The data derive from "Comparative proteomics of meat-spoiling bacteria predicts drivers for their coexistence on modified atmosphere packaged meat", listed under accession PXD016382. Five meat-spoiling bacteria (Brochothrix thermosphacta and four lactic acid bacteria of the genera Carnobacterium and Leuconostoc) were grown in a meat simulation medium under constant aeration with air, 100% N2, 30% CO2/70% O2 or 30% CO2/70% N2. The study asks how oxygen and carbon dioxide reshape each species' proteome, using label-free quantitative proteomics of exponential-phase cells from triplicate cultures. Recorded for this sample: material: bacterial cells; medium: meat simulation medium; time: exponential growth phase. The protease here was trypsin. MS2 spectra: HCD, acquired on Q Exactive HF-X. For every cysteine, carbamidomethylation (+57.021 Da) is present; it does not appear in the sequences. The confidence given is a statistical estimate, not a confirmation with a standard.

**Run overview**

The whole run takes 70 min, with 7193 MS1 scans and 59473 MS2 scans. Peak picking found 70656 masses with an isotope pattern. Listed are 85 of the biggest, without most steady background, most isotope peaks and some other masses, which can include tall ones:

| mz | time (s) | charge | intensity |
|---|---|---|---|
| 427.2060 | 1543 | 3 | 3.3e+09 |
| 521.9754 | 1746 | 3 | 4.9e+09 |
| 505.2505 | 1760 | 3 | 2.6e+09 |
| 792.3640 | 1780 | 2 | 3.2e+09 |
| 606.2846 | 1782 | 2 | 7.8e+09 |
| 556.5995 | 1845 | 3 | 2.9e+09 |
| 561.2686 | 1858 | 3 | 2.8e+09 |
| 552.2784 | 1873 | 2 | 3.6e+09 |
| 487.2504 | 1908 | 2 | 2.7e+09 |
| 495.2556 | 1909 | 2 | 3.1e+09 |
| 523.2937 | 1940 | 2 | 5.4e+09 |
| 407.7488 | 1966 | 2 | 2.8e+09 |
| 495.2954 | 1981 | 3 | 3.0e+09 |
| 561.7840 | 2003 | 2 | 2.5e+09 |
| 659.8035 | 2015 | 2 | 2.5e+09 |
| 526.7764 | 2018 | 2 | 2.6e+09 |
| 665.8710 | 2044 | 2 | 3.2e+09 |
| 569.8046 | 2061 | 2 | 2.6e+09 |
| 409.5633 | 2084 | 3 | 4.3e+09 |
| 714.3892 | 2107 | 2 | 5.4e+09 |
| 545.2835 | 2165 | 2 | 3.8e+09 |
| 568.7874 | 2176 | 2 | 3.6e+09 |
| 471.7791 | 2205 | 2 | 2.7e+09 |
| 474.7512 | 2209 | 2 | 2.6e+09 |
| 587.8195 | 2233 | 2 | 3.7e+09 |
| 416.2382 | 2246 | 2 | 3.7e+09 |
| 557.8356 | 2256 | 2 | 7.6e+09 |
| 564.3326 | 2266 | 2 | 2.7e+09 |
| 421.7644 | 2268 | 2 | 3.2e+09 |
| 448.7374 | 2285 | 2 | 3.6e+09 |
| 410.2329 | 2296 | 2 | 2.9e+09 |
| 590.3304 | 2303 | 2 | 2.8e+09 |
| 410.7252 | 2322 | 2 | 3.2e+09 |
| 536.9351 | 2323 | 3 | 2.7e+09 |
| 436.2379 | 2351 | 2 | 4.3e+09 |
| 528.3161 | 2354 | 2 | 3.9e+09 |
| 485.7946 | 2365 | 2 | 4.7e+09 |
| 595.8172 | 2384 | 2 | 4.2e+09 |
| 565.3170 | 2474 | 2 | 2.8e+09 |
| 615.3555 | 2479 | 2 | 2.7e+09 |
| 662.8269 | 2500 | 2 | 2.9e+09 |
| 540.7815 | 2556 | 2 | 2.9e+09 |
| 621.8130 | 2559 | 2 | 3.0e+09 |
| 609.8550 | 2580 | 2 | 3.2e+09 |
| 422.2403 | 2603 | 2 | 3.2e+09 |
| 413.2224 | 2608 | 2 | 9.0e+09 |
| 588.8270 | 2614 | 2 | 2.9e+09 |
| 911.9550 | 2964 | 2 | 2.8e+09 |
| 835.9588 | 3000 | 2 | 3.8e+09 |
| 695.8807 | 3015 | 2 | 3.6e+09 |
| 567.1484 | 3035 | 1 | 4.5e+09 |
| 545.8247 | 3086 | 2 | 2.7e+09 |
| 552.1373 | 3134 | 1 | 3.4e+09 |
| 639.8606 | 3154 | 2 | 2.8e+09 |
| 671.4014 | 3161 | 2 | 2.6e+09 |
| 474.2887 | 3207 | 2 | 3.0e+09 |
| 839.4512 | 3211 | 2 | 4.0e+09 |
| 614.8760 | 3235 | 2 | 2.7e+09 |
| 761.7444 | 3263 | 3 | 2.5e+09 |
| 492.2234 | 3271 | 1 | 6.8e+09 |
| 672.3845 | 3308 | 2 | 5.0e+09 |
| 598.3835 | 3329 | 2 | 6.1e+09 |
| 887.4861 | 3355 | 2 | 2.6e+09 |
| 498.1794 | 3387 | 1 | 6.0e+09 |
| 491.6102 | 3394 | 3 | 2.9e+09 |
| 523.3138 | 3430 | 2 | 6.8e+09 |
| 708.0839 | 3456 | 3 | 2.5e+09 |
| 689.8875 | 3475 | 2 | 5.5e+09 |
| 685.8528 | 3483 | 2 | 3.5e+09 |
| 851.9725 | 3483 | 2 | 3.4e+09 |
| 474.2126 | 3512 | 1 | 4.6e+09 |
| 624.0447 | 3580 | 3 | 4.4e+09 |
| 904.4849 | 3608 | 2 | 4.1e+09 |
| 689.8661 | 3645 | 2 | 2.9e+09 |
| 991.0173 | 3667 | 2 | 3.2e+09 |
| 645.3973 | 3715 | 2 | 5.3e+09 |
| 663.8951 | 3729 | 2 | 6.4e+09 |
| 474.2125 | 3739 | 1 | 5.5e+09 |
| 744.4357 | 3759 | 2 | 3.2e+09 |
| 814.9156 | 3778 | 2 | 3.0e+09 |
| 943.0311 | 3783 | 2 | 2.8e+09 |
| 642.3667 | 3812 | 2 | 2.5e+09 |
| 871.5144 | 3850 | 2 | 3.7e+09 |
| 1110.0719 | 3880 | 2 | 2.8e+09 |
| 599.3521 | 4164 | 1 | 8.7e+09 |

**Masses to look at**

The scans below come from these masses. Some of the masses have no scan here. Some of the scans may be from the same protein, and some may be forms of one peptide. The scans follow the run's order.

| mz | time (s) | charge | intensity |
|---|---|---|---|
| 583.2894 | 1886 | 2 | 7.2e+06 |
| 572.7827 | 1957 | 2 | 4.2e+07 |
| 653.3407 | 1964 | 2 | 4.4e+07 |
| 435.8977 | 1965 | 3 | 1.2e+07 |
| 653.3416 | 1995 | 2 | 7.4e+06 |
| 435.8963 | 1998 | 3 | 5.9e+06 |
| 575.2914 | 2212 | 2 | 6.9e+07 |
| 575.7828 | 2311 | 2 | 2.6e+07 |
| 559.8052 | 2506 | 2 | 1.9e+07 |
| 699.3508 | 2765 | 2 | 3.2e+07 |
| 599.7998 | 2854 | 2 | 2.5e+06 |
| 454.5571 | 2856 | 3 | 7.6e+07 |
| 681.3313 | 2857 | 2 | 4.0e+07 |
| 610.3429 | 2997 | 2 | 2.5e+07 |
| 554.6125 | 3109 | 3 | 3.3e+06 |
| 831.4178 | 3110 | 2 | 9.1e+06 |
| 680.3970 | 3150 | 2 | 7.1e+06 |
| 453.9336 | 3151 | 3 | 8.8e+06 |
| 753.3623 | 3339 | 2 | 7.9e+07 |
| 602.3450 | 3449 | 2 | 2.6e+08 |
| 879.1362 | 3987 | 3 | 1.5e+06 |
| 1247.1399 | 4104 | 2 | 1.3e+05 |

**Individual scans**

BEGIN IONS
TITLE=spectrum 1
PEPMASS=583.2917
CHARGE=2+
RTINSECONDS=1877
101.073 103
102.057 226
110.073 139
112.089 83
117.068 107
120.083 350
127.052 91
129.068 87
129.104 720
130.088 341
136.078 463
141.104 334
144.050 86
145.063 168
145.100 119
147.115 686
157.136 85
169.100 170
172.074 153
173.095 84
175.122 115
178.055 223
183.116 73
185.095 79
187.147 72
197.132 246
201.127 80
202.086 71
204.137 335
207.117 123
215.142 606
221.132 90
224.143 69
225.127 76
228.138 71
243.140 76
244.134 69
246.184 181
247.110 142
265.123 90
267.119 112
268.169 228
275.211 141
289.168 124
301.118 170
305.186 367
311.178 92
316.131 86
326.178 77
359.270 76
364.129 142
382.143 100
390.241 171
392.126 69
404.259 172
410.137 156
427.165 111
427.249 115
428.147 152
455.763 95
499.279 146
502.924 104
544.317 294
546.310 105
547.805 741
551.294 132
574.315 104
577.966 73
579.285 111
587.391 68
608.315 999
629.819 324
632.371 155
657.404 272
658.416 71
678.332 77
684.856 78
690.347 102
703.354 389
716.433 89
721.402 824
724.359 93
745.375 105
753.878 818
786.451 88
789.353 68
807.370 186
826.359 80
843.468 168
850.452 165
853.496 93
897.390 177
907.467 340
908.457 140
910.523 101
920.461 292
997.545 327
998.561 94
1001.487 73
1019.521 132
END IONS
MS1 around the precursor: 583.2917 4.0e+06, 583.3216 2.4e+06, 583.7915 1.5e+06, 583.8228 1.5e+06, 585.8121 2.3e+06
Best match: GSNGELGM[Oxidation]VTGK (fairly confident)
Source protein: Uncharacterized protein (CKN69_13170, A0A2R8A294)
Assignments: 102.057 -> Imm-E; 117.068 -> a2; 127.052 -> b2-18; 129.104 -> y1-18; 130.088 -> y1-17; 145.063 -> b2; 147.115 -> y1; 204.137 -> y2; 301.118 -> internal NGE; 305.186 -> y3; 316.131 -> b4; 404.259 -> y4; 427.165 -> b5-18; 428.147 -> b5-17; 544.317 -> y6-64; 551.294 -> y5; 608.315 -> y6; 657.404 -> y7-64; 721.402 -> y7; 786.451 -> y8-64; 843.468 -> y9-64; 850.452 -> y8; 907.467 -> y9
Likely interfering peptide: APSGHEVELVK, charge 2, m/z 583.32; its peaks: 169.100 -> b2; 246.184 -> y2; 359.270 -> y3; 678.332 -> b7; 716.433 -> y6; 807.370 -> b8; 853.496 -> y7; 920.461 -> b9; 997.545 -> y9

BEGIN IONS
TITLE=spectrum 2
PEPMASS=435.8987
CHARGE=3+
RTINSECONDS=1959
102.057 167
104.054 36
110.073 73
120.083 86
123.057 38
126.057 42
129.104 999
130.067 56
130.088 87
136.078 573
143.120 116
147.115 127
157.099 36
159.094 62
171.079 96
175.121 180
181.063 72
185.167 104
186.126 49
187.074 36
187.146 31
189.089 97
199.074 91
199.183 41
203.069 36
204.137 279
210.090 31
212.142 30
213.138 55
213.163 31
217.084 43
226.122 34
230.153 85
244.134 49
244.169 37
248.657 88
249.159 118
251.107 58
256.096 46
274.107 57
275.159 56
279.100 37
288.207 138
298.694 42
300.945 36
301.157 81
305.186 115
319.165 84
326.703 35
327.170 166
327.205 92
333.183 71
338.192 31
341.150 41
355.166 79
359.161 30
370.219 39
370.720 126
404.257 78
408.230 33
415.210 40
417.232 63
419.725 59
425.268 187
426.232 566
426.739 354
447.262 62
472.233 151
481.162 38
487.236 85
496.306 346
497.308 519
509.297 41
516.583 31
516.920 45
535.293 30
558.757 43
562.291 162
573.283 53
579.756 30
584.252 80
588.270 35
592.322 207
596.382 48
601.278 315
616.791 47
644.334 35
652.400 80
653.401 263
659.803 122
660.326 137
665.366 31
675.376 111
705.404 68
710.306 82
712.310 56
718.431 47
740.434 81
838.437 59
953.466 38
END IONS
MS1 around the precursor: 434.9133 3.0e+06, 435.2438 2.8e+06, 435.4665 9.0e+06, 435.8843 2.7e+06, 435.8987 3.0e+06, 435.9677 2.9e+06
Against scan 1, this peptide measures about 140.11 Da heavier. Shared peaks include scan 1's y1, y2, y3 and y4.
Best match: RGSNGELGMVTGK (confident)
Source protein: Uncharacterized protein (CKN69_13170, A0A2R8A294)
Assignments: 102.057 -> Imm-E; 104.054 -> Imm-M; 129.104 -> y1-18; 130.088 -> y1-17; 147.115 -> y1; 186.126 -> y2-18; 204.137 -> y2; 305.186 -> y3; 404.257 -> y4; 415.210 -> b4; 472.233 -> b5; 535.293 -> y5; 573.283 -> a6; 584.252 -> b6-17; 592.322 -> y6; 601.278 -> b6; 705.404 -> y7

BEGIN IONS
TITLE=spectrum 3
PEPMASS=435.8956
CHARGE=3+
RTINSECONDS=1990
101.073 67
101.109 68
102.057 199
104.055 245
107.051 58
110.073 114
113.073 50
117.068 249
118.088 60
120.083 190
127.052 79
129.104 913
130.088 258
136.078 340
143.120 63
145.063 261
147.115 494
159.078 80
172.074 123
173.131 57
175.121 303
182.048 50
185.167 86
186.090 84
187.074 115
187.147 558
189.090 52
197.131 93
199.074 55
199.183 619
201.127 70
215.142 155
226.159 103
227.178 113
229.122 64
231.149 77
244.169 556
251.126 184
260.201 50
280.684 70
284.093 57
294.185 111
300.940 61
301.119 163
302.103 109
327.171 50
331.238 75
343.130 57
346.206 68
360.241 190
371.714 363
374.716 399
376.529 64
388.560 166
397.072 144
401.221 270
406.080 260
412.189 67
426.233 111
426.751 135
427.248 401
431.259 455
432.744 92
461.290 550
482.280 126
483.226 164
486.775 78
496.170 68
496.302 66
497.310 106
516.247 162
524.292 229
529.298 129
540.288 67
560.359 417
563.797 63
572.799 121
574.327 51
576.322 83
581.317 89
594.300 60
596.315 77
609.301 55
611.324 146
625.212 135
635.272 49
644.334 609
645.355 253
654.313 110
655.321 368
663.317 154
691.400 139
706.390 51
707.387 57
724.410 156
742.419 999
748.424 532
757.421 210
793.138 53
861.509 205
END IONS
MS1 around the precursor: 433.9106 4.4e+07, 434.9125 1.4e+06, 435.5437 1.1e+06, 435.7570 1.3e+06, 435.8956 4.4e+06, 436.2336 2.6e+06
Relative to scan 1, this peptide measures about 140.10 Da heavier. Shared peaks include scan 1's b2. Shifted by that mass: scan 1's y5 to 691.400 (y6 here), y6 to 748.424 (y7 here), y7 to 861.509 (y8 here).
Best match: GSNGELGMVTGKR (confident)
Source protein: Uncharacterized protein (CKN69_13170, A0A2R8A294)
Assignments: 101.109 -> Imm-K; 102.057 -> Imm-E; 104.055 -> Imm-M; 117.068 -> a2; 127.052 -> b2-18; 145.063 -> b2; 175.121 -> y1; 231.149 -> y4^2; 280.684 -> y5^2; 301.119 -> internal NGE; 346.206 -> y6^2; 360.241 -> y3; 374.716 -> y7^2; 431.259 -> y8^2; 461.290 -> y4; 486.775 -> y9-18^2; 524.292 -> y10^2; 560.359 -> y5; 572.799 -> y11-17^2; 581.317 -> y11^2; 691.400 -> y6; 748.424 -> y7; 861.509 -> y8

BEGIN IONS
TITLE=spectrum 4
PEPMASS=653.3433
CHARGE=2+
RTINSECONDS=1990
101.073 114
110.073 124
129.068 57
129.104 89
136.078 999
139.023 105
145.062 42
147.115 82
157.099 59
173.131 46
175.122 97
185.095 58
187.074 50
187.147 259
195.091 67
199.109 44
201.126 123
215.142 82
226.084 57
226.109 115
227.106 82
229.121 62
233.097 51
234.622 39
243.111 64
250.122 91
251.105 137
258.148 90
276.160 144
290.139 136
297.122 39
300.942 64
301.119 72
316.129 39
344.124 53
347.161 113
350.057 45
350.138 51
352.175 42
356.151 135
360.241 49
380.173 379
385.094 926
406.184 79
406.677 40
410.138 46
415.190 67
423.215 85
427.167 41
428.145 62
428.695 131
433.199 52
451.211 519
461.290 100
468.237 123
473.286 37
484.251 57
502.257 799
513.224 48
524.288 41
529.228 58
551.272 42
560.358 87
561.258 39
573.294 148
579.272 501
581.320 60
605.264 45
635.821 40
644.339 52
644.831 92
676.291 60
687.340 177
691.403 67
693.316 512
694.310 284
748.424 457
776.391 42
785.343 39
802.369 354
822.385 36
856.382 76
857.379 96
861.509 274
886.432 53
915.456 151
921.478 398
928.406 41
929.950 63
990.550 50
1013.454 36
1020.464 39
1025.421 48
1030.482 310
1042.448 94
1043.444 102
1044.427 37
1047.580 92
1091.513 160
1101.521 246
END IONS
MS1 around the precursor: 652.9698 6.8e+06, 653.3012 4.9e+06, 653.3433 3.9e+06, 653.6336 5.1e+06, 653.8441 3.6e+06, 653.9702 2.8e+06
Same neutral mass as scan 3, in a different charge state and at about the same time. Recurring here: that scan's y3, y4, y5, y6, y7, y8, y10^2 and y11^2.
Best match: GSNGELGMVTGKR (fairly confident)
Source protein: Uncharacterized protein (CKN69_13170, A0A2R8A294)
Assignments: 145.062 -> b2; 175.122 -> y1; 316.129 -> b4; 360.241 -> y3; 427.167 -> b5-18; 428.145 -> b5-17; 461.290 -> y4; 524.288 -> y10^2; 560.358 -> y5; 581.320 -> y11^2; 644.339 -> precursor-18^2; 644.831 -> precursor-17^2; 691.403 -> y6; 748.424 -> y7; 861.509 -> y8; 990.550 -> y9; 1047.580 -> y10

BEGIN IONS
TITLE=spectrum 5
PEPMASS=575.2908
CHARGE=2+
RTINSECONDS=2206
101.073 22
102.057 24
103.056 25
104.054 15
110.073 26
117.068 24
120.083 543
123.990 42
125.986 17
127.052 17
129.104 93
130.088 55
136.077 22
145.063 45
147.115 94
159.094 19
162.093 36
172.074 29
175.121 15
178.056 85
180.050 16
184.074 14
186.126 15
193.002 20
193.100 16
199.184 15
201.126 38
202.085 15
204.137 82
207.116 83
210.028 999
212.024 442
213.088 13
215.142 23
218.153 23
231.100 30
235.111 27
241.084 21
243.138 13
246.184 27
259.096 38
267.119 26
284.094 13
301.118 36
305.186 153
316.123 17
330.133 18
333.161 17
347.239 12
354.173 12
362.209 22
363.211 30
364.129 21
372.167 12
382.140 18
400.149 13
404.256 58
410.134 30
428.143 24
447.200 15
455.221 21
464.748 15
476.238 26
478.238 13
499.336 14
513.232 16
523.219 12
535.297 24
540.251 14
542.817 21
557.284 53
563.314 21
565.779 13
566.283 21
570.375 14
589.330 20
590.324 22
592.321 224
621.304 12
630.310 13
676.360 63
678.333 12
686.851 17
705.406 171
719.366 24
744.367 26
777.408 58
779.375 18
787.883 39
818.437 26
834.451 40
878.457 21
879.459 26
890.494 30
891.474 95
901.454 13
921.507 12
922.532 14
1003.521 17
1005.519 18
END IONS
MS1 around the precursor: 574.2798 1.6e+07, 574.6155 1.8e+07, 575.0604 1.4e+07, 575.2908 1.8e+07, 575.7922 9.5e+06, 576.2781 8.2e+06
Relative to scan 1, this peptide measures about 16.00 Da lighter. Shared peaks include scan 1's b2, y1, y2, y3 and y4. Shifted by that mass: scan 1's y5 to 535.297, y6 to 592.321, y7 to 705.406, y8 to 834.451, y9 to 891.474.
Best match: GSNGELGMVTGK (confident)
Source protein: Uncharacterized protein (CKN69_13170, A0A2R8A294)
Assignments: 102.057 -> Imm-E; 104.054 -> Imm-M; 117.068 -> a2; 127.052 -> b2-18; 129.104 -> y1-18; 130.088 -> y1-17; 145.063 -> b2; 147.115 -> y1; 186.126 -> y2-18; 204.137 -> y2; 301.118 -> internal NGE; 305.186 -> y3; 404.256 -> y4; 428.143 -> b5-17; 535.297 -> y5; 540.251 -> b6-18; 566.283 -> precursor-18^2; 592.321 -> y6; 705.406 -> y7; 834.451 -> y8; 891.474 -> y9; 1005.519 -> y10
Likely interfering peptide: FGQVENITDK, charge 2, m/z 575.80; its peaks: 333.161 -> b3; 590.324 -> y5; 719.366 -> y6; 818.437 -> y7; 1003.521 -> y9

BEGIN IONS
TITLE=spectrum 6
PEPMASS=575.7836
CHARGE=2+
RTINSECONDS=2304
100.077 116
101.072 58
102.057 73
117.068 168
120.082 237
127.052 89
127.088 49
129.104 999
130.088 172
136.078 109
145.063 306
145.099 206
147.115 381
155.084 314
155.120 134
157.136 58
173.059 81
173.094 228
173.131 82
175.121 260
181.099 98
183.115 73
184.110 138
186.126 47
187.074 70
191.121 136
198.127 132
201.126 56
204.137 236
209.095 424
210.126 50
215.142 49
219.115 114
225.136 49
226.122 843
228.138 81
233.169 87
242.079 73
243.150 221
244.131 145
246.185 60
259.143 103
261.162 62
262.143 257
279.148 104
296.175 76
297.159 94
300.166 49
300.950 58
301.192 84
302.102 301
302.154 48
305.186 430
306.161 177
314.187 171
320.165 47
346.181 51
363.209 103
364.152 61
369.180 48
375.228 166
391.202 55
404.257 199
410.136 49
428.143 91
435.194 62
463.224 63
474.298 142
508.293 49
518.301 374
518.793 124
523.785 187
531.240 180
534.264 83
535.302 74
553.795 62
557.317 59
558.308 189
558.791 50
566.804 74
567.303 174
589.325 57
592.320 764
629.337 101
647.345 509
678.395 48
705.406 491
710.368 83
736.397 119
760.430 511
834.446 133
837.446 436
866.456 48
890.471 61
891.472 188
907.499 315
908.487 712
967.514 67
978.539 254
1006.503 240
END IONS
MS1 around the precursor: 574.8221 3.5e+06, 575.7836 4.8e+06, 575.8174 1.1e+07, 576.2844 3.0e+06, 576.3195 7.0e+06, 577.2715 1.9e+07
Compared with scan 5, this peptide measures about 0.99 Da heavier. The peaks in common include scan 5's y2, y3, y4, y5, y6, y7, y8 and y9. Moved by the same mass: that scan's y10 to 1006.503.
Best match: GSN[Deamidated]GELGMVTGK (confident)
Source protein: Uncharacterized protein (CKN69_13170, A0A2R8A294)
Assignments: 102.057 -> Imm-E; 117.068 -> a2; 127.052 -> b2-18; 129.104 -> y1-18; 130.088 -> y1-17; 145.063 -> b2; 147.115 -> y1; 186.126 -> y2-18; 204.137 -> y2; 242.079 -> b3-18; 302.102 -> internal N[Deamidated]GE; 305.186 -> y3; 404.257 -> y4; 428.143 -> b5-18; 535.302 -> y5; 592.320 -> y6; 705.406 -> y7; 834.446 -> y8; 891.472 -> y9; 1006.503 -> y10

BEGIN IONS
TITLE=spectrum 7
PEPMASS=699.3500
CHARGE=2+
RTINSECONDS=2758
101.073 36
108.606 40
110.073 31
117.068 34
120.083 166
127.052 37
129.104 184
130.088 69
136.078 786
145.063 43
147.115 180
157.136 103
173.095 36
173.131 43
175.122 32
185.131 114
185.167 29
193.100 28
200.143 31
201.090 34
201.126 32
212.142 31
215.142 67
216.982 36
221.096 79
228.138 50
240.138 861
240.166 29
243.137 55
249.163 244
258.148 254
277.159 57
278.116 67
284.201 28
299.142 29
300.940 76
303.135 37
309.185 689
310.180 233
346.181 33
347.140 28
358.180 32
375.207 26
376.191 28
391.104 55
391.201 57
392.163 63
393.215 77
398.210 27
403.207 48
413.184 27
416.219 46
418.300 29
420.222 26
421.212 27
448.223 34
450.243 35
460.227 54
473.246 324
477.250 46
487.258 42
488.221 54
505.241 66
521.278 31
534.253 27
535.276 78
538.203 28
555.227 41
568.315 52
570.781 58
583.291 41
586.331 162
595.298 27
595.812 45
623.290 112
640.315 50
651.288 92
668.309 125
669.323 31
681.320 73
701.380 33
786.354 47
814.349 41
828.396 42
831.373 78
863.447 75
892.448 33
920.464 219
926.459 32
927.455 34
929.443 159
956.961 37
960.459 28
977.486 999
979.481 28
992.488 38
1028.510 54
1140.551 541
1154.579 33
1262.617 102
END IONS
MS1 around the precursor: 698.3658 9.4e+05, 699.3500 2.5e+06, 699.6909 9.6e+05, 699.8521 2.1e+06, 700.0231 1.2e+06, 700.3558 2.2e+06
Best match: GSLYGGYNIYYK (confident)
Source protein: Uncharacterized protein (CKN69_13170, A0A2R8A294)
Assignments: 117.068 -> a2; 127.052 -> b2-18; 129.104 -> y1-18; 130.088 -> y1-17; 136.078 -> Imm-Y; 145.063 -> b2; 147.115 -> y1; 173.131 -> internal SL-28; 193.100 -> internal YG-28; 200.143 -> internal NI-28; 201.126 -> internal SL; 221.096 -> internal YG; 228.138 -> internal NI; 240.138 -> b3-18; 249.163 -> internal LY-28; 258.148 -> b3; 277.159 -> internal LY; 278.116 -> internal YN; 310.180 -> y2; 391.201 -> internal YNI; 392.163 -> internal GGYN; 393.215 -> a4; 403.207 -> b4-18; 421.212 -> b4; 448.223 -> internal GYNI; 460.227 -> b5-18; 473.246 -> y3; 570.781 -> y9^2; 586.331 -> y4; 863.447 -> y6; 920.464 -> y7; 960.459 -> y8-17; 977.486 -> y8; 1140.551 -> y9
Likely interfering peptide: IAETEKYPHVTFFMNGGR, charge 3, m/z 699.69; its peaks: 175.122 -> y1; 185.131 -> b2; 534.253 -> y5; 681.320 -> y6; 828.396 -> y7; 929.443 -> y8; 1028.510 -> y9

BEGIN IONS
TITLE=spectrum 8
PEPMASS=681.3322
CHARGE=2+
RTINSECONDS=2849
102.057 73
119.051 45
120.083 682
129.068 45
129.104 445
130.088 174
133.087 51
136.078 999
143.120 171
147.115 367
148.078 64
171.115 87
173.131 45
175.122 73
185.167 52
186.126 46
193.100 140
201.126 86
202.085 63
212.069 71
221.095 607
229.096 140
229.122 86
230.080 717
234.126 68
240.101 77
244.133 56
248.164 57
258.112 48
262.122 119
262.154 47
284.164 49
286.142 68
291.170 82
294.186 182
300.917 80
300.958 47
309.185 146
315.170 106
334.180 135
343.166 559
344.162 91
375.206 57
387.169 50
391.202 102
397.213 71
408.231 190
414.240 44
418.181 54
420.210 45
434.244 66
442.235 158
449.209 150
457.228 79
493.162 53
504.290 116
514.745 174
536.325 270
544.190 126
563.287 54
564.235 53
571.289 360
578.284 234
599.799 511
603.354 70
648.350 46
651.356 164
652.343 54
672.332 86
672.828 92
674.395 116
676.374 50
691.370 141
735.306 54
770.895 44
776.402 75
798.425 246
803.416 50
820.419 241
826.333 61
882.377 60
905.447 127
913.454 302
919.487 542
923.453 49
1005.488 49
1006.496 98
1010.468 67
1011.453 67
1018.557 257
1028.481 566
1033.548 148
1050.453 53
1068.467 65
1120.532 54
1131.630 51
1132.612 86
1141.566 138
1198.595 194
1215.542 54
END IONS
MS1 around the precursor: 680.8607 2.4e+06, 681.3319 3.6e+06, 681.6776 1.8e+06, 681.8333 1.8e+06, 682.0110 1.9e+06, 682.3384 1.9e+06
Best match: YGLDDFDKNFK (confident)
Source protein: Uncharacterized protein (CKN69_13170, A0A2R8A294)
Assignments: 120.083 -> Imm-F; 129.104 -> y1-18; 130.088 -> y1-17; 136.078 -> Imm-Y; 143.120 -> internal GL-28; 147.115 -> y1; 171.115 -> internal GL; 193.100 -> a2; 201.126 -> internal LD-28; 221.095 -> b2; 229.122 -> internal LD; 234.126 -> internal NF-28; 244.133 -> internal DK; 262.122 -> internal NF; 286.142 -> internal GLD; 294.186 -> y2; 334.180 -> b3; 391.202 -> y3-17; 408.231 -> y3; 449.209 -> b4; 457.228 -> y7^2; 493.162 -> internal DDFD; 514.745 -> y8^2; 536.325 -> y4; 564.235 -> b5; 571.289 -> y9^2; 599.799 -> y10^2; 651.356 -> y5; 672.332 -> precursor-18^2; 672.828 -> precursor-18^2 M+1; 798.425 -> y6; 826.333 -> b7; 913.454 -> y7; 1010.468 -> y8-18; 1011.453 -> y8-17; 1028.481 -> y8; 1068.467 -> b9; 1141.566 -> y9; 1198.595 -> y10; 1215.542 -> b10
Likely interfering peptide: DNLVVEIGTEGSK, charge 2, m/z 680.86; its peaks: 230.080 -> b2; 291.170 -> y3; 343.166 -> b3; 442.235 -> b4; 578.284 -> y6; 691.370 -> y7; 820.419 -> y8; 919.487 -> y9; 1018.557 -> y10

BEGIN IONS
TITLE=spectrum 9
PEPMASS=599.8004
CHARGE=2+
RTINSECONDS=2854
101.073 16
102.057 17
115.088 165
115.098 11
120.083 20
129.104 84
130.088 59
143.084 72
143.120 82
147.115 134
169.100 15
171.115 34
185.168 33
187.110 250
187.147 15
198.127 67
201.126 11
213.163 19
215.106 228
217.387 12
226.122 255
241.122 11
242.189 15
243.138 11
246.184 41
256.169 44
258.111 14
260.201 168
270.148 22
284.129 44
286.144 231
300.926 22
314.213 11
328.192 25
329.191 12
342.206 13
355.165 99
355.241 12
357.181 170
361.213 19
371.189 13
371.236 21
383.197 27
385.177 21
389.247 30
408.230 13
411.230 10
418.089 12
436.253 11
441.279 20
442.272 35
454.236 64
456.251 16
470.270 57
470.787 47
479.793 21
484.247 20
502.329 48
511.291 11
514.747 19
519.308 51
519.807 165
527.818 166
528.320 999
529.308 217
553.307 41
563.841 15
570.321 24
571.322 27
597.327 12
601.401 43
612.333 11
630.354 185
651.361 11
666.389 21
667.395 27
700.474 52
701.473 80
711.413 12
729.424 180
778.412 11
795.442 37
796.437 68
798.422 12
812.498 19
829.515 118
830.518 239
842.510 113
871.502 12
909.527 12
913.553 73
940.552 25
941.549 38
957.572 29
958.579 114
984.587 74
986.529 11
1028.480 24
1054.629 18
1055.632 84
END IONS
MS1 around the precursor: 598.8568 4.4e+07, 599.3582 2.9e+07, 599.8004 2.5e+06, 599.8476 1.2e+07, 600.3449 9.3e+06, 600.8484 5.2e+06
Best match: GLDDFDKNFK (tentative)
Source protein: Uncharacterized protein (CKN69_13170, A0A2R8A294), if the peptide is right
Assignments: 120.083 -> Imm-F; 129.104 -> y1-18; 130.088 -> y1-17; 143.120 -> a2; 147.115 -> y1; 171.115 -> b2; 286.144 -> b3; 408.230 -> y3; 514.747 -> y8^2; 651.361 -> y5; 798.422 -> y6; 1028.480 -> y8

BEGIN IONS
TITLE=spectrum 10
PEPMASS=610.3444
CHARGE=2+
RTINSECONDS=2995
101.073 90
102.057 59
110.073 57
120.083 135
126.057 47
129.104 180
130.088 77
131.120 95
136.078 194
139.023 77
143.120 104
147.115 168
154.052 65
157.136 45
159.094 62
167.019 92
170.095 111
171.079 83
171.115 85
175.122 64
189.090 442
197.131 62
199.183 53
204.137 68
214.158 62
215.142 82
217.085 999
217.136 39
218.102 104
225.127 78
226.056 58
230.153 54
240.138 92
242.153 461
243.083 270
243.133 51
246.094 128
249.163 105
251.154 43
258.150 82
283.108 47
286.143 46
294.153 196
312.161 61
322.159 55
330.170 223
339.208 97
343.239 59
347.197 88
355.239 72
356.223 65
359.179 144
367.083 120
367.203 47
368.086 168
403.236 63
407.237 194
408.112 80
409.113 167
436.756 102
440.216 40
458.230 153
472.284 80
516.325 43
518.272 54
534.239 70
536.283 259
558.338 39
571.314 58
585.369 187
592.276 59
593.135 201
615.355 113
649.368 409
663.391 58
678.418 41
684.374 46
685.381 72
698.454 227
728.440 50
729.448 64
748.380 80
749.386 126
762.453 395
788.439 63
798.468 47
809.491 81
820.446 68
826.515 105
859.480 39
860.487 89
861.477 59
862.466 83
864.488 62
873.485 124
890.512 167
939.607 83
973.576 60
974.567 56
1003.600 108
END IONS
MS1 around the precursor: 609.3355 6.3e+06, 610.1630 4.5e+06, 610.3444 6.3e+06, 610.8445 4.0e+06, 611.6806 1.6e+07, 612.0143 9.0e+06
Best match: SELQIIELM[Oxidation]K (confident)
Source protein: Uncharacterized protein (CKN69_13170, A0A2R8A294)
Assignments: 101.073 -> Imm-Q; 102.057 -> Imm-E; 129.104 -> y1-18; 130.088 -> y1-17; 147.115 -> y1; 189.090 -> a2; 217.085 -> b2; 230.153 -> y2-64; 294.153 -> y2; 312.161 -> b3-18; 330.170 -> b3; 343.239 -> y3-64; 355.239 -> internal LQI; 356.223 -> internal IIE; 407.237 -> y3; 436.756 -> y7-18^2; 440.216 -> b4-18; 458.230 -> b4; 472.284 -> y4-64; 518.272 -> y4-18; 536.283 -> y4; 571.314 -> b5; 585.369 -> y5-64; 649.368 -> y5; 698.454 -> y6-64; 762.453 -> y6; 826.515 -> y7-64; 873.485 -> y7-17; 890.512 -> y7; 939.607 -> y8-64; 1003.600 -> y8

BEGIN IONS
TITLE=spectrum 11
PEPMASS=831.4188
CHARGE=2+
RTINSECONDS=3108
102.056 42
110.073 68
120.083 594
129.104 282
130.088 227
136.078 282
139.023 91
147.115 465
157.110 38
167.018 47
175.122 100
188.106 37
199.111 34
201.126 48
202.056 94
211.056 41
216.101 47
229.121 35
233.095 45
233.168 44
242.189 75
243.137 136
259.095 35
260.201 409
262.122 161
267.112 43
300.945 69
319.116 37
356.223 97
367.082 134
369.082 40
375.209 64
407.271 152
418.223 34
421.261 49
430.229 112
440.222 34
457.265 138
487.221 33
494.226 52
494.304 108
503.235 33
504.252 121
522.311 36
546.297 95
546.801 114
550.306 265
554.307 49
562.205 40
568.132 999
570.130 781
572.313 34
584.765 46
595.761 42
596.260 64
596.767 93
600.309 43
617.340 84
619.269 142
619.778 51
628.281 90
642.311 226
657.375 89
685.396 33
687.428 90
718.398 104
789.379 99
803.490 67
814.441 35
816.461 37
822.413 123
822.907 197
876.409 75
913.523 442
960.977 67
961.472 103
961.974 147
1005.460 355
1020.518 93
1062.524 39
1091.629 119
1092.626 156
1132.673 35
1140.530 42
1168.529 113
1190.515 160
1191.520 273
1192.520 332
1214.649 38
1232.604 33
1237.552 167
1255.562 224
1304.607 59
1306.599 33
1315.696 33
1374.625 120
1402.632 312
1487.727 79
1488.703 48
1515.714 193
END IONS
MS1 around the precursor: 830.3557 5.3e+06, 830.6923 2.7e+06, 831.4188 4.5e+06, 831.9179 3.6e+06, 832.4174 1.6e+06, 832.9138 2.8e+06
Best match: RICPDFSEYSFLK (confident)
Source protein: Uncharacterized protein (CKN69_13170, A0A2R8A294)
Assignments: 102.056 -> Imm-E; 120.083 -> Imm-F; 129.104 -> y1-18; 130.088 -> y1-17; 136.078 -> Imm-Y; 147.115 -> y1; 242.189 -> y2-18; 260.201 -> y2; 407.271 -> y3; 430.229 -> b3; 494.226 -> b8-18^2; 494.304 -> y4; 503.235 -> b8^2; 584.765 -> b9^2; 628.281 -> b10^2; 642.311 -> b5; 657.375 -> y5; 789.379 -> b6; 822.413 -> precursor-18^2; 822.907 -> precursor-17^2; 876.409 -> b7; 1005.460 -> b8; 1020.518 -> y8; 1140.530 -> a9; 1168.529 -> b9; 1232.604 -> y10; 1237.552 -> b10-18; 1255.562 -> b10; 1374.625 -> y11-18; 1402.632 -> b11; 1487.727 -> a12; 1488.703 -> y12-17; 1515.714 -> b12

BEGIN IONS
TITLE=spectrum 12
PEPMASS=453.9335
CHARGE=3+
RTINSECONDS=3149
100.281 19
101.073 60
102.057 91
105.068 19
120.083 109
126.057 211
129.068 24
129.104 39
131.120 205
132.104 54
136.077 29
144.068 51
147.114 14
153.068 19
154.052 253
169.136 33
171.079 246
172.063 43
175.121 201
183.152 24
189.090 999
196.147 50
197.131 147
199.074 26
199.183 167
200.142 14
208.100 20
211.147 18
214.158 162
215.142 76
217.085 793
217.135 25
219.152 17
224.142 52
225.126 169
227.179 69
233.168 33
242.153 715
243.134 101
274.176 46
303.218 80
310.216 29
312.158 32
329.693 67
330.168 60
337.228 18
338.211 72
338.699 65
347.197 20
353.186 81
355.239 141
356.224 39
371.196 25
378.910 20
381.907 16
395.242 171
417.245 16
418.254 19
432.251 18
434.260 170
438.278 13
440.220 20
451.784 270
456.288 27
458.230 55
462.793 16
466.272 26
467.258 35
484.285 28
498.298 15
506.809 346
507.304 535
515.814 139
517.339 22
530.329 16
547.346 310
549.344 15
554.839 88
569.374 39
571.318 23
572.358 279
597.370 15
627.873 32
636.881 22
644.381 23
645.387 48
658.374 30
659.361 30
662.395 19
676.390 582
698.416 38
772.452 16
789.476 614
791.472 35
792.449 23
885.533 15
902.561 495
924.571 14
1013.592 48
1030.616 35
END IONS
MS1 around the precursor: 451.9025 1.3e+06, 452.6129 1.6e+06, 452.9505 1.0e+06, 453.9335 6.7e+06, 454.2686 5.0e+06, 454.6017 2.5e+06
Relative to scan 10, this peptide measures about 140.10 Da heavier. Recurring here: scan 10's b2, b3, b4 and b5. Moved by the same mass: that scan's y2 to 434.260 (y3 here), y3 to 547.346 (y4 here), y4 to 676.390 (y5 here), y5 to 789.476 (y6 here), y6 to 902.561 (y7 here).
Best match: SELQIIELMKR (confident)
Source protein: Uncharacterized protein (CKN69_13170, A0A2R8A294)
Assignments: 101.073 -> Imm-Q; 102.057 -> Imm-E; 175.121 -> y1; 189.090 -> a2; 199.074 -> b2-18; 199.183 -> internal II-28; 214.158 -> internal LQ-28; 217.085 -> b2; 227.179 -> internal II; 242.153 -> internal LQ; 274.176 -> y4^2; 303.218 -> y2; 312.158 -> b3-18; 329.693 -> y5-18^2; 330.168 -> b3; 338.211 -> internal IIE-18; 338.699 -> y5^2; 353.186 -> internal ELQ-18; 355.239 -> internal LQI; 356.224 -> internal IIE; 371.196 -> internal ELQ; 381.907 -> y9^3; 395.242 -> y6^2; 434.260 -> y3; 440.220 -> b4-18; 451.784 -> y7^2; 458.230 -> b4; 484.285 -> internal ELQI; 506.809 -> y8-18^2; 507.304 -> y8-17^2; 515.814 -> y8^2; 547.346 -> y4; 571.318 -> b5; 572.358 -> y9^2; 627.873 -> y10-18^2; 636.881 -> y10^2; 658.374 -> y5-18; 659.361 -> y5-17; 676.390 -> y5; 772.452 -> y6-17; 789.476 -> y6; 885.533 -> y7-17; 902.561 -> y7; 1013.592 -> y8-17; 1030.616 -> y8

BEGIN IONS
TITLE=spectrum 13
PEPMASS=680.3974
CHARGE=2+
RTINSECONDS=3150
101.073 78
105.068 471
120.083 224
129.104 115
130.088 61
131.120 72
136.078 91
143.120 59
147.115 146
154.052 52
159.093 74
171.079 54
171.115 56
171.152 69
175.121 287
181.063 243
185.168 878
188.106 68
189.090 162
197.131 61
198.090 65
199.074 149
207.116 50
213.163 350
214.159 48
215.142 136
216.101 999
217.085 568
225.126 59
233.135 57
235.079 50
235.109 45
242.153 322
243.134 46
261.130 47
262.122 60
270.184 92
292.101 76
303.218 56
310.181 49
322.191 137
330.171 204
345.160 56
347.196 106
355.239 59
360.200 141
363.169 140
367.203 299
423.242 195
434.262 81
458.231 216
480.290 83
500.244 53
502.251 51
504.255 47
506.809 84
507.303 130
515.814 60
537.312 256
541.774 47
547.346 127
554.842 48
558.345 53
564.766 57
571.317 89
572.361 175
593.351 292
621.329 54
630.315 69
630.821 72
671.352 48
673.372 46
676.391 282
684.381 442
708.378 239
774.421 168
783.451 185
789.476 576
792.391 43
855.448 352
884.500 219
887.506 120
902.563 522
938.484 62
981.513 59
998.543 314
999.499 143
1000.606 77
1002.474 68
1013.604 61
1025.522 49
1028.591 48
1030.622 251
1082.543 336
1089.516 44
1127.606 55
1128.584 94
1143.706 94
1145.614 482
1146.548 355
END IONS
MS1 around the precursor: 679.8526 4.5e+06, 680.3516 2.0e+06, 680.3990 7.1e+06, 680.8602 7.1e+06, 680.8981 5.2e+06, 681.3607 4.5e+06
Same neutral mass as scan 12, at another charge and at about the same time. Shared peaks include scan 12's y3, y4, y5, y6, y7, y8, y8^2 and y9^2.
Best match: SELQIIELMKR (confident)
Source protein: Uncharacterized protein (CKN69_13170, A0A2R8A294)
Assignments: 101.073 -> Imm-Q; 175.121 -> y1; 189.090 -> a2; 199.074 -> b2-18; 217.085 -> b2; 303.218 -> y2; 330.171 -> b3; 355.239 -> internal LQI; 434.262 -> y3; 458.231 -> b4; 506.809 -> y8-18^2; 507.303 -> y8-17^2; 515.814 -> y8^2; 547.346 -> y4; 571.317 -> b5; 572.361 -> y9^2; 676.391 -> y5; 789.476 -> y6; 902.563 -> y7; 1013.604 -> y8-17; 1030.622 -> y8; 1143.706 -> y9
Likely interfering peptide: SQFNTVFGIGYK, charge 2, m/z 680.86; its peaks: 147.115 -> y1; 216.101 -> b2; 310.181 -> y2; 363.169 -> b3; 367.203 -> y3; 480.290 -> y4; 537.312 -> y5; 684.381 -> y6; 783.451 -> y7; 884.500 -> y8; 998.543 -> y9; 1145.614 -> y10

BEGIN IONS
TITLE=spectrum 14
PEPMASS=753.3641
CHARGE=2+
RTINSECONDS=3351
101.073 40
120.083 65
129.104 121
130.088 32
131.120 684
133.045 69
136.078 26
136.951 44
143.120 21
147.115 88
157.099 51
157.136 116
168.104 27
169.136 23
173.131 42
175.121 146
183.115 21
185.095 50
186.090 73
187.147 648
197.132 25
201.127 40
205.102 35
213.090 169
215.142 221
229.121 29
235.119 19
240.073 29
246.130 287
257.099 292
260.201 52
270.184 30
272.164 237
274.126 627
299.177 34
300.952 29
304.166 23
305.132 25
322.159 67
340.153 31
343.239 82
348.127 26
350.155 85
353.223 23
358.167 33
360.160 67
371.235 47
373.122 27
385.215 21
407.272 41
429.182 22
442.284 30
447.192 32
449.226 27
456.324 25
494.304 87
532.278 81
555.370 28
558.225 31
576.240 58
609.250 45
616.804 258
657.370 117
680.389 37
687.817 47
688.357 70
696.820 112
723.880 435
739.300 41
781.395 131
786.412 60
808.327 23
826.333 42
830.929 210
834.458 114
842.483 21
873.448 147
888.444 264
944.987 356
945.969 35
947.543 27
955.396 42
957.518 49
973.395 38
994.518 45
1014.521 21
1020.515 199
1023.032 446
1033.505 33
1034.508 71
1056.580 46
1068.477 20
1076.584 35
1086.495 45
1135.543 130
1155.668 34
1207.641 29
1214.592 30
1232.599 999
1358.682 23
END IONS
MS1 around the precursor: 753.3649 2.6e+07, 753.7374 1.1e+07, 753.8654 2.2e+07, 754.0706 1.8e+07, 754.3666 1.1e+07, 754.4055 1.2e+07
Against scan 11, this peptide measures about 156.11 Da lighter. Shared peaks include scan 11's y1, y2, y3, y4, y5, y8 and y10. Shifted by that mass: scan 11's b3 to 274.126 (b2 here).
Best match: ICPDFSEYSFLK (confident)
Source protein: Uncharacterized protein (CKN69_13170, A0A2R8A294)
Assignments: 120.083 -> Imm-F; 129.104 -> y1-18; 130.088 -> y1-17; 133.045 -> Imm-C(cam); 136.078 -> Imm-Y; 147.115 -> y1; 246.130 -> a2; 260.201 -> y2; 274.126 -> b2; 360.160 -> internal PDF; 373.122 -> internal CPD; 407.272 -> y3; 447.192 -> internal PDFS; 494.304 -> y4; 576.240 -> internal PDFSE; 616.804 -> y10^2; 657.370 -> y5; 687.817 -> y11-18^2; 696.820 -> y11^2; 739.300 -> internal PDFSEY; 786.412 -> y6; 873.448 -> y7; 1020.515 -> y8; 1135.543 -> y9; 1214.592 -> y10-18; 1232.599 -> y10
Likely interfering peptide: WYVVDATDIPLGR, charge 2, m/z 752.90; its peaks: 175.121 -> y1; 350.155 -> b2; 442.284 -> y4; 449.226 -> b3; 555.370 -> y5; 842.483 -> y8; 957.518 -> y9; 1056.580 -> y10

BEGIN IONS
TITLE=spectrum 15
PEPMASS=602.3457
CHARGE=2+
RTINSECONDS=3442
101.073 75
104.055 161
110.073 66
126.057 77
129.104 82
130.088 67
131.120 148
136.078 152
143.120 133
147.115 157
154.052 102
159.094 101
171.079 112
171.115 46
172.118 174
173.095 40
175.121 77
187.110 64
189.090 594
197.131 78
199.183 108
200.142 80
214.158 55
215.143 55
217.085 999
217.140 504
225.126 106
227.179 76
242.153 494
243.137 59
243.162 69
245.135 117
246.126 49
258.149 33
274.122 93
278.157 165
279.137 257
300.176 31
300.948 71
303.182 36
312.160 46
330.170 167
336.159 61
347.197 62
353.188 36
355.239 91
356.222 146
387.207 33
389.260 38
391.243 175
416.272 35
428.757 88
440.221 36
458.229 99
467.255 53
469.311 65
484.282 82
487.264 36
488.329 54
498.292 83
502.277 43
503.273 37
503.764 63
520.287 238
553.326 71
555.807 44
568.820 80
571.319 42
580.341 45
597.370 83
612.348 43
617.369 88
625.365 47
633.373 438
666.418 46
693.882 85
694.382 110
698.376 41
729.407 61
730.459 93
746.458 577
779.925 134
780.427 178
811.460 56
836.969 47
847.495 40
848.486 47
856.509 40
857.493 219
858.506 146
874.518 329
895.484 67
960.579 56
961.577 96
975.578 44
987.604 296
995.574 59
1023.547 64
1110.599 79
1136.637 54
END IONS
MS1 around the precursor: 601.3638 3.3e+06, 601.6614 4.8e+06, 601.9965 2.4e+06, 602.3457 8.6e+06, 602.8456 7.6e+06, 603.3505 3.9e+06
Compared with scan 10, this peptide measures about 16.00 Da lighter. The peaks in common include scan 10's b2, b3, b4, b5 and y1. Shifted by that mass: scan 10's y2 to 278.157, y3 to 391.243, y4 to 520.287, y5 to 633.373, y6 to 746.458.
Best match: SELQIIELMK (confident)
Source protein: Uncharacterized protein (CKN69_13170, A0A2R8A294)
Assignments: 101.073 -> Imm-Q; 104.055 -> Imm-M; 129.104 -> y1-18; 130.088 -> y1-17; 147.115 -> y1; 189.090 -> a2; 199.183 -> internal II-28; 214.158 -> internal LQ-28; 215.143 -> internal EL-28; 217.085 -> b2; 225.126 -> internal EL-18; 227.179 -> internal II; 242.153 -> internal LQ; 243.137 -> internal EL; 278.157 -> y2; 312.160 -> b3-18; 330.170 -> b3; 355.239 -> internal LQI; 356.222 -> internal IIE; 391.243 -> y3; 428.757 -> y7-18^2; 440.221 -> b4-18; 458.229 -> b4; 469.311 -> internal IIEL; 484.282 -> internal ELQI; 487.264 -> internal IELM; 502.277 -> y4-18; 520.287 -> y4; 571.319 -> b5; 633.373 -> y5; 746.458 -> y6; 856.509 -> y7-18; 857.493 -> y7-17; 874.518 -> y7; 987.604 -> y8
Likely interfering peptide: MLTAYIDHQIEVLTR, charge 3, m/z 601.67; its peaks: 175.121 -> y1; 245.135 -> b2; 488.329 -> y4; 617.369 -> y5; 730.459 -> y6; 995.574 -> y8; 1110.599 -> y9

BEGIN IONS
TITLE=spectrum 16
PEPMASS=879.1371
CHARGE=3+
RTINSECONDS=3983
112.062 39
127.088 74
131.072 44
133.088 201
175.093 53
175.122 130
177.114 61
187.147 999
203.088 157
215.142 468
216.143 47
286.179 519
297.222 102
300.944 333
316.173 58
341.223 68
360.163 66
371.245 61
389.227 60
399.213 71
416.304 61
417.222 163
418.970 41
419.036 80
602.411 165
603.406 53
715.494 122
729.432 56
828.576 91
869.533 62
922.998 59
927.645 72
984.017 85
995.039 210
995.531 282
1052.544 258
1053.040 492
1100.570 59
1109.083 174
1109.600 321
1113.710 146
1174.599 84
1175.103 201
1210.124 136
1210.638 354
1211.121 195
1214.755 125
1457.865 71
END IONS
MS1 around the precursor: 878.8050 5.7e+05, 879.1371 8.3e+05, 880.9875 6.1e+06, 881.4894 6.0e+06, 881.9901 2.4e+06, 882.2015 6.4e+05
Best match: TIAMLDGSEEEGWTGEVLLSVLKR via the M+2 peak (confident)
Source protein: Uncharacterized protein (CKN69_13170, A0A2R8A294)
Assignments: 175.093 -> internal AM-28; 175.122 -> y1; 187.147 -> a2; 203.088 -> internal AM; 215.142 -> b2; 216.143 -> b2 M+1; 286.179 -> b3; 316.173 -> internal IAM; 360.163 -> internal MLD; 389.227 -> a4; 399.213 -> b4-18; 416.304 -> y3; 417.222 -> b4; 602.411 -> y5; 715.494 -> y6; 729.432 -> y13^2; 828.576 -> y7; 922.998 -> y16^2; 927.645 -> y8; 995.039 -> y18^2; 1052.544 -> y19^2; 1053.040 -> y19^2 M+1; 1100.570 -> y20-17^2; 1109.083 -> y20^2; 1113.710 -> y10; 1174.599 -> y21^2; 1175.103 -> y21^2 M+1; 1210.124 -> y22^2; 1214.755 -> y11; 1457.865 -> y13

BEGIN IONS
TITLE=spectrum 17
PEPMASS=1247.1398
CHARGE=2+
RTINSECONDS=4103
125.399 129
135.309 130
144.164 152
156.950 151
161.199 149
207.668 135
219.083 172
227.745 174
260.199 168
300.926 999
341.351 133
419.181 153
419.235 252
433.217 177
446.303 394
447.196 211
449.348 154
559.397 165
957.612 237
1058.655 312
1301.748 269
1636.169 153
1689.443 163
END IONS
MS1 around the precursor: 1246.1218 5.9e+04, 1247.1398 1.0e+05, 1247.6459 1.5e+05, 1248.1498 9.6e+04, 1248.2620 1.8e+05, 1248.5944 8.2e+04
Best match: TIAM[Oxidation]LDGSEEEGWTGEVLLSVLK (fairly confident)
Source protein: Uncharacterized protein (CKN69_13170, A0A2R8A294)
Assignments: 260.199 -> y2; 433.217 -> b4; 446.303 -> y4; 447.196 -> internal AM[Oxidation]LD; 957.612 -> y9; 1058.655 -> y10; 1301.748 -> y12

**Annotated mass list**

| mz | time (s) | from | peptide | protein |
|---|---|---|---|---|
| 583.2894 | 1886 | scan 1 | GSNGELGM[Oxidation]VTGK | Uncharacterized protein (A0A2R8A294) |
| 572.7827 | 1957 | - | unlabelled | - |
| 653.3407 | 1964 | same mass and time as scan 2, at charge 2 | RGSNGELGMVTGK | Uncharacterized protein (A0A2R8A294) |
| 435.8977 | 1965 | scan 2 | RGSNGELGMVTGK | Uncharacterized protein (A0A2R8A294) |
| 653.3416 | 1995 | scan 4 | GSNGELGMVTGKR | Uncharacterized protein (A0A2R8A294) |
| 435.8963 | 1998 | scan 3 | GSNGELGMVTGKR | Uncharacterized protein (A0A2R8A294) |
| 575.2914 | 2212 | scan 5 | GSNGELGMVTGK | Uncharacterized protein (A0A2R8A294) |
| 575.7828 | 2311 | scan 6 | GSN[Deamidated]GELGMVTGK | Uncharacterized protein (A0A2R8A294) |
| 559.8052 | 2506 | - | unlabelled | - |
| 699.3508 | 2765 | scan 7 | GSLYGGYNIYYK | Uncharacterized protein (A0A2R8A294) |
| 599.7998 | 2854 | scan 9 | GLDDFDKNFK (only a guess) | Uncharacterized protein (A0A2R8A294), if the peptide is right |
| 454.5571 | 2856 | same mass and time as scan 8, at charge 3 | YGLDDFDKNFK | Uncharacterized protein (A0A2R8A294) |
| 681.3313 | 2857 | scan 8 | YGLDDFDKNFK | Uncharacterized protein (A0A2R8A294) |
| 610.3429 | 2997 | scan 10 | SELQIIELM[Oxidation]K | Uncharacterized protein (A0A2R8A294) |
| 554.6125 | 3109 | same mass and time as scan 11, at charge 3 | RICPDFSEYSFLK | Uncharacterized protein (A0A2R8A294) |
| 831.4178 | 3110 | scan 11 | RICPDFSEYSFLK | Uncharacterized protein (A0A2R8A294) |
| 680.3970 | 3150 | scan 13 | SELQIIELMKR | Uncharacterized protein (A0A2R8A294) |
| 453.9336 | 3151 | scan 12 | SELQIIELMKR | Uncharacterized protein (A0A2R8A294) |
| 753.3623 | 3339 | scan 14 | ICPDFSEYSFLK | Uncharacterized protein (A0A2R8A294) |
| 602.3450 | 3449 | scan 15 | SELQIIELMK | Uncharacterized protein (A0A2R8A294) |
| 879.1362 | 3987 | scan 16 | TIAMLDGSEEEGWTGEVLLSVLKR via the M+2 peak | Uncharacterized protein (A0A2R8A294) |
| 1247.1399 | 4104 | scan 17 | TIAM[Oxidation]LDGSEEEGWTGEVLLSVLK | Uncharacterized protein (A0A2R8A294) |

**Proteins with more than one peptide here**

- Scans 1, 2, 3, 4, 5, 6, 7, 8, 10, 11, 12, 13, 14, 15, 16 and 17: 11 peptides of Uncharacterized protein (CKN69_13170, A0A2R8A294). These scans cover residues 6-28, 34-59 and 64-98 of its 103 residues. Scan 9 may belong here too.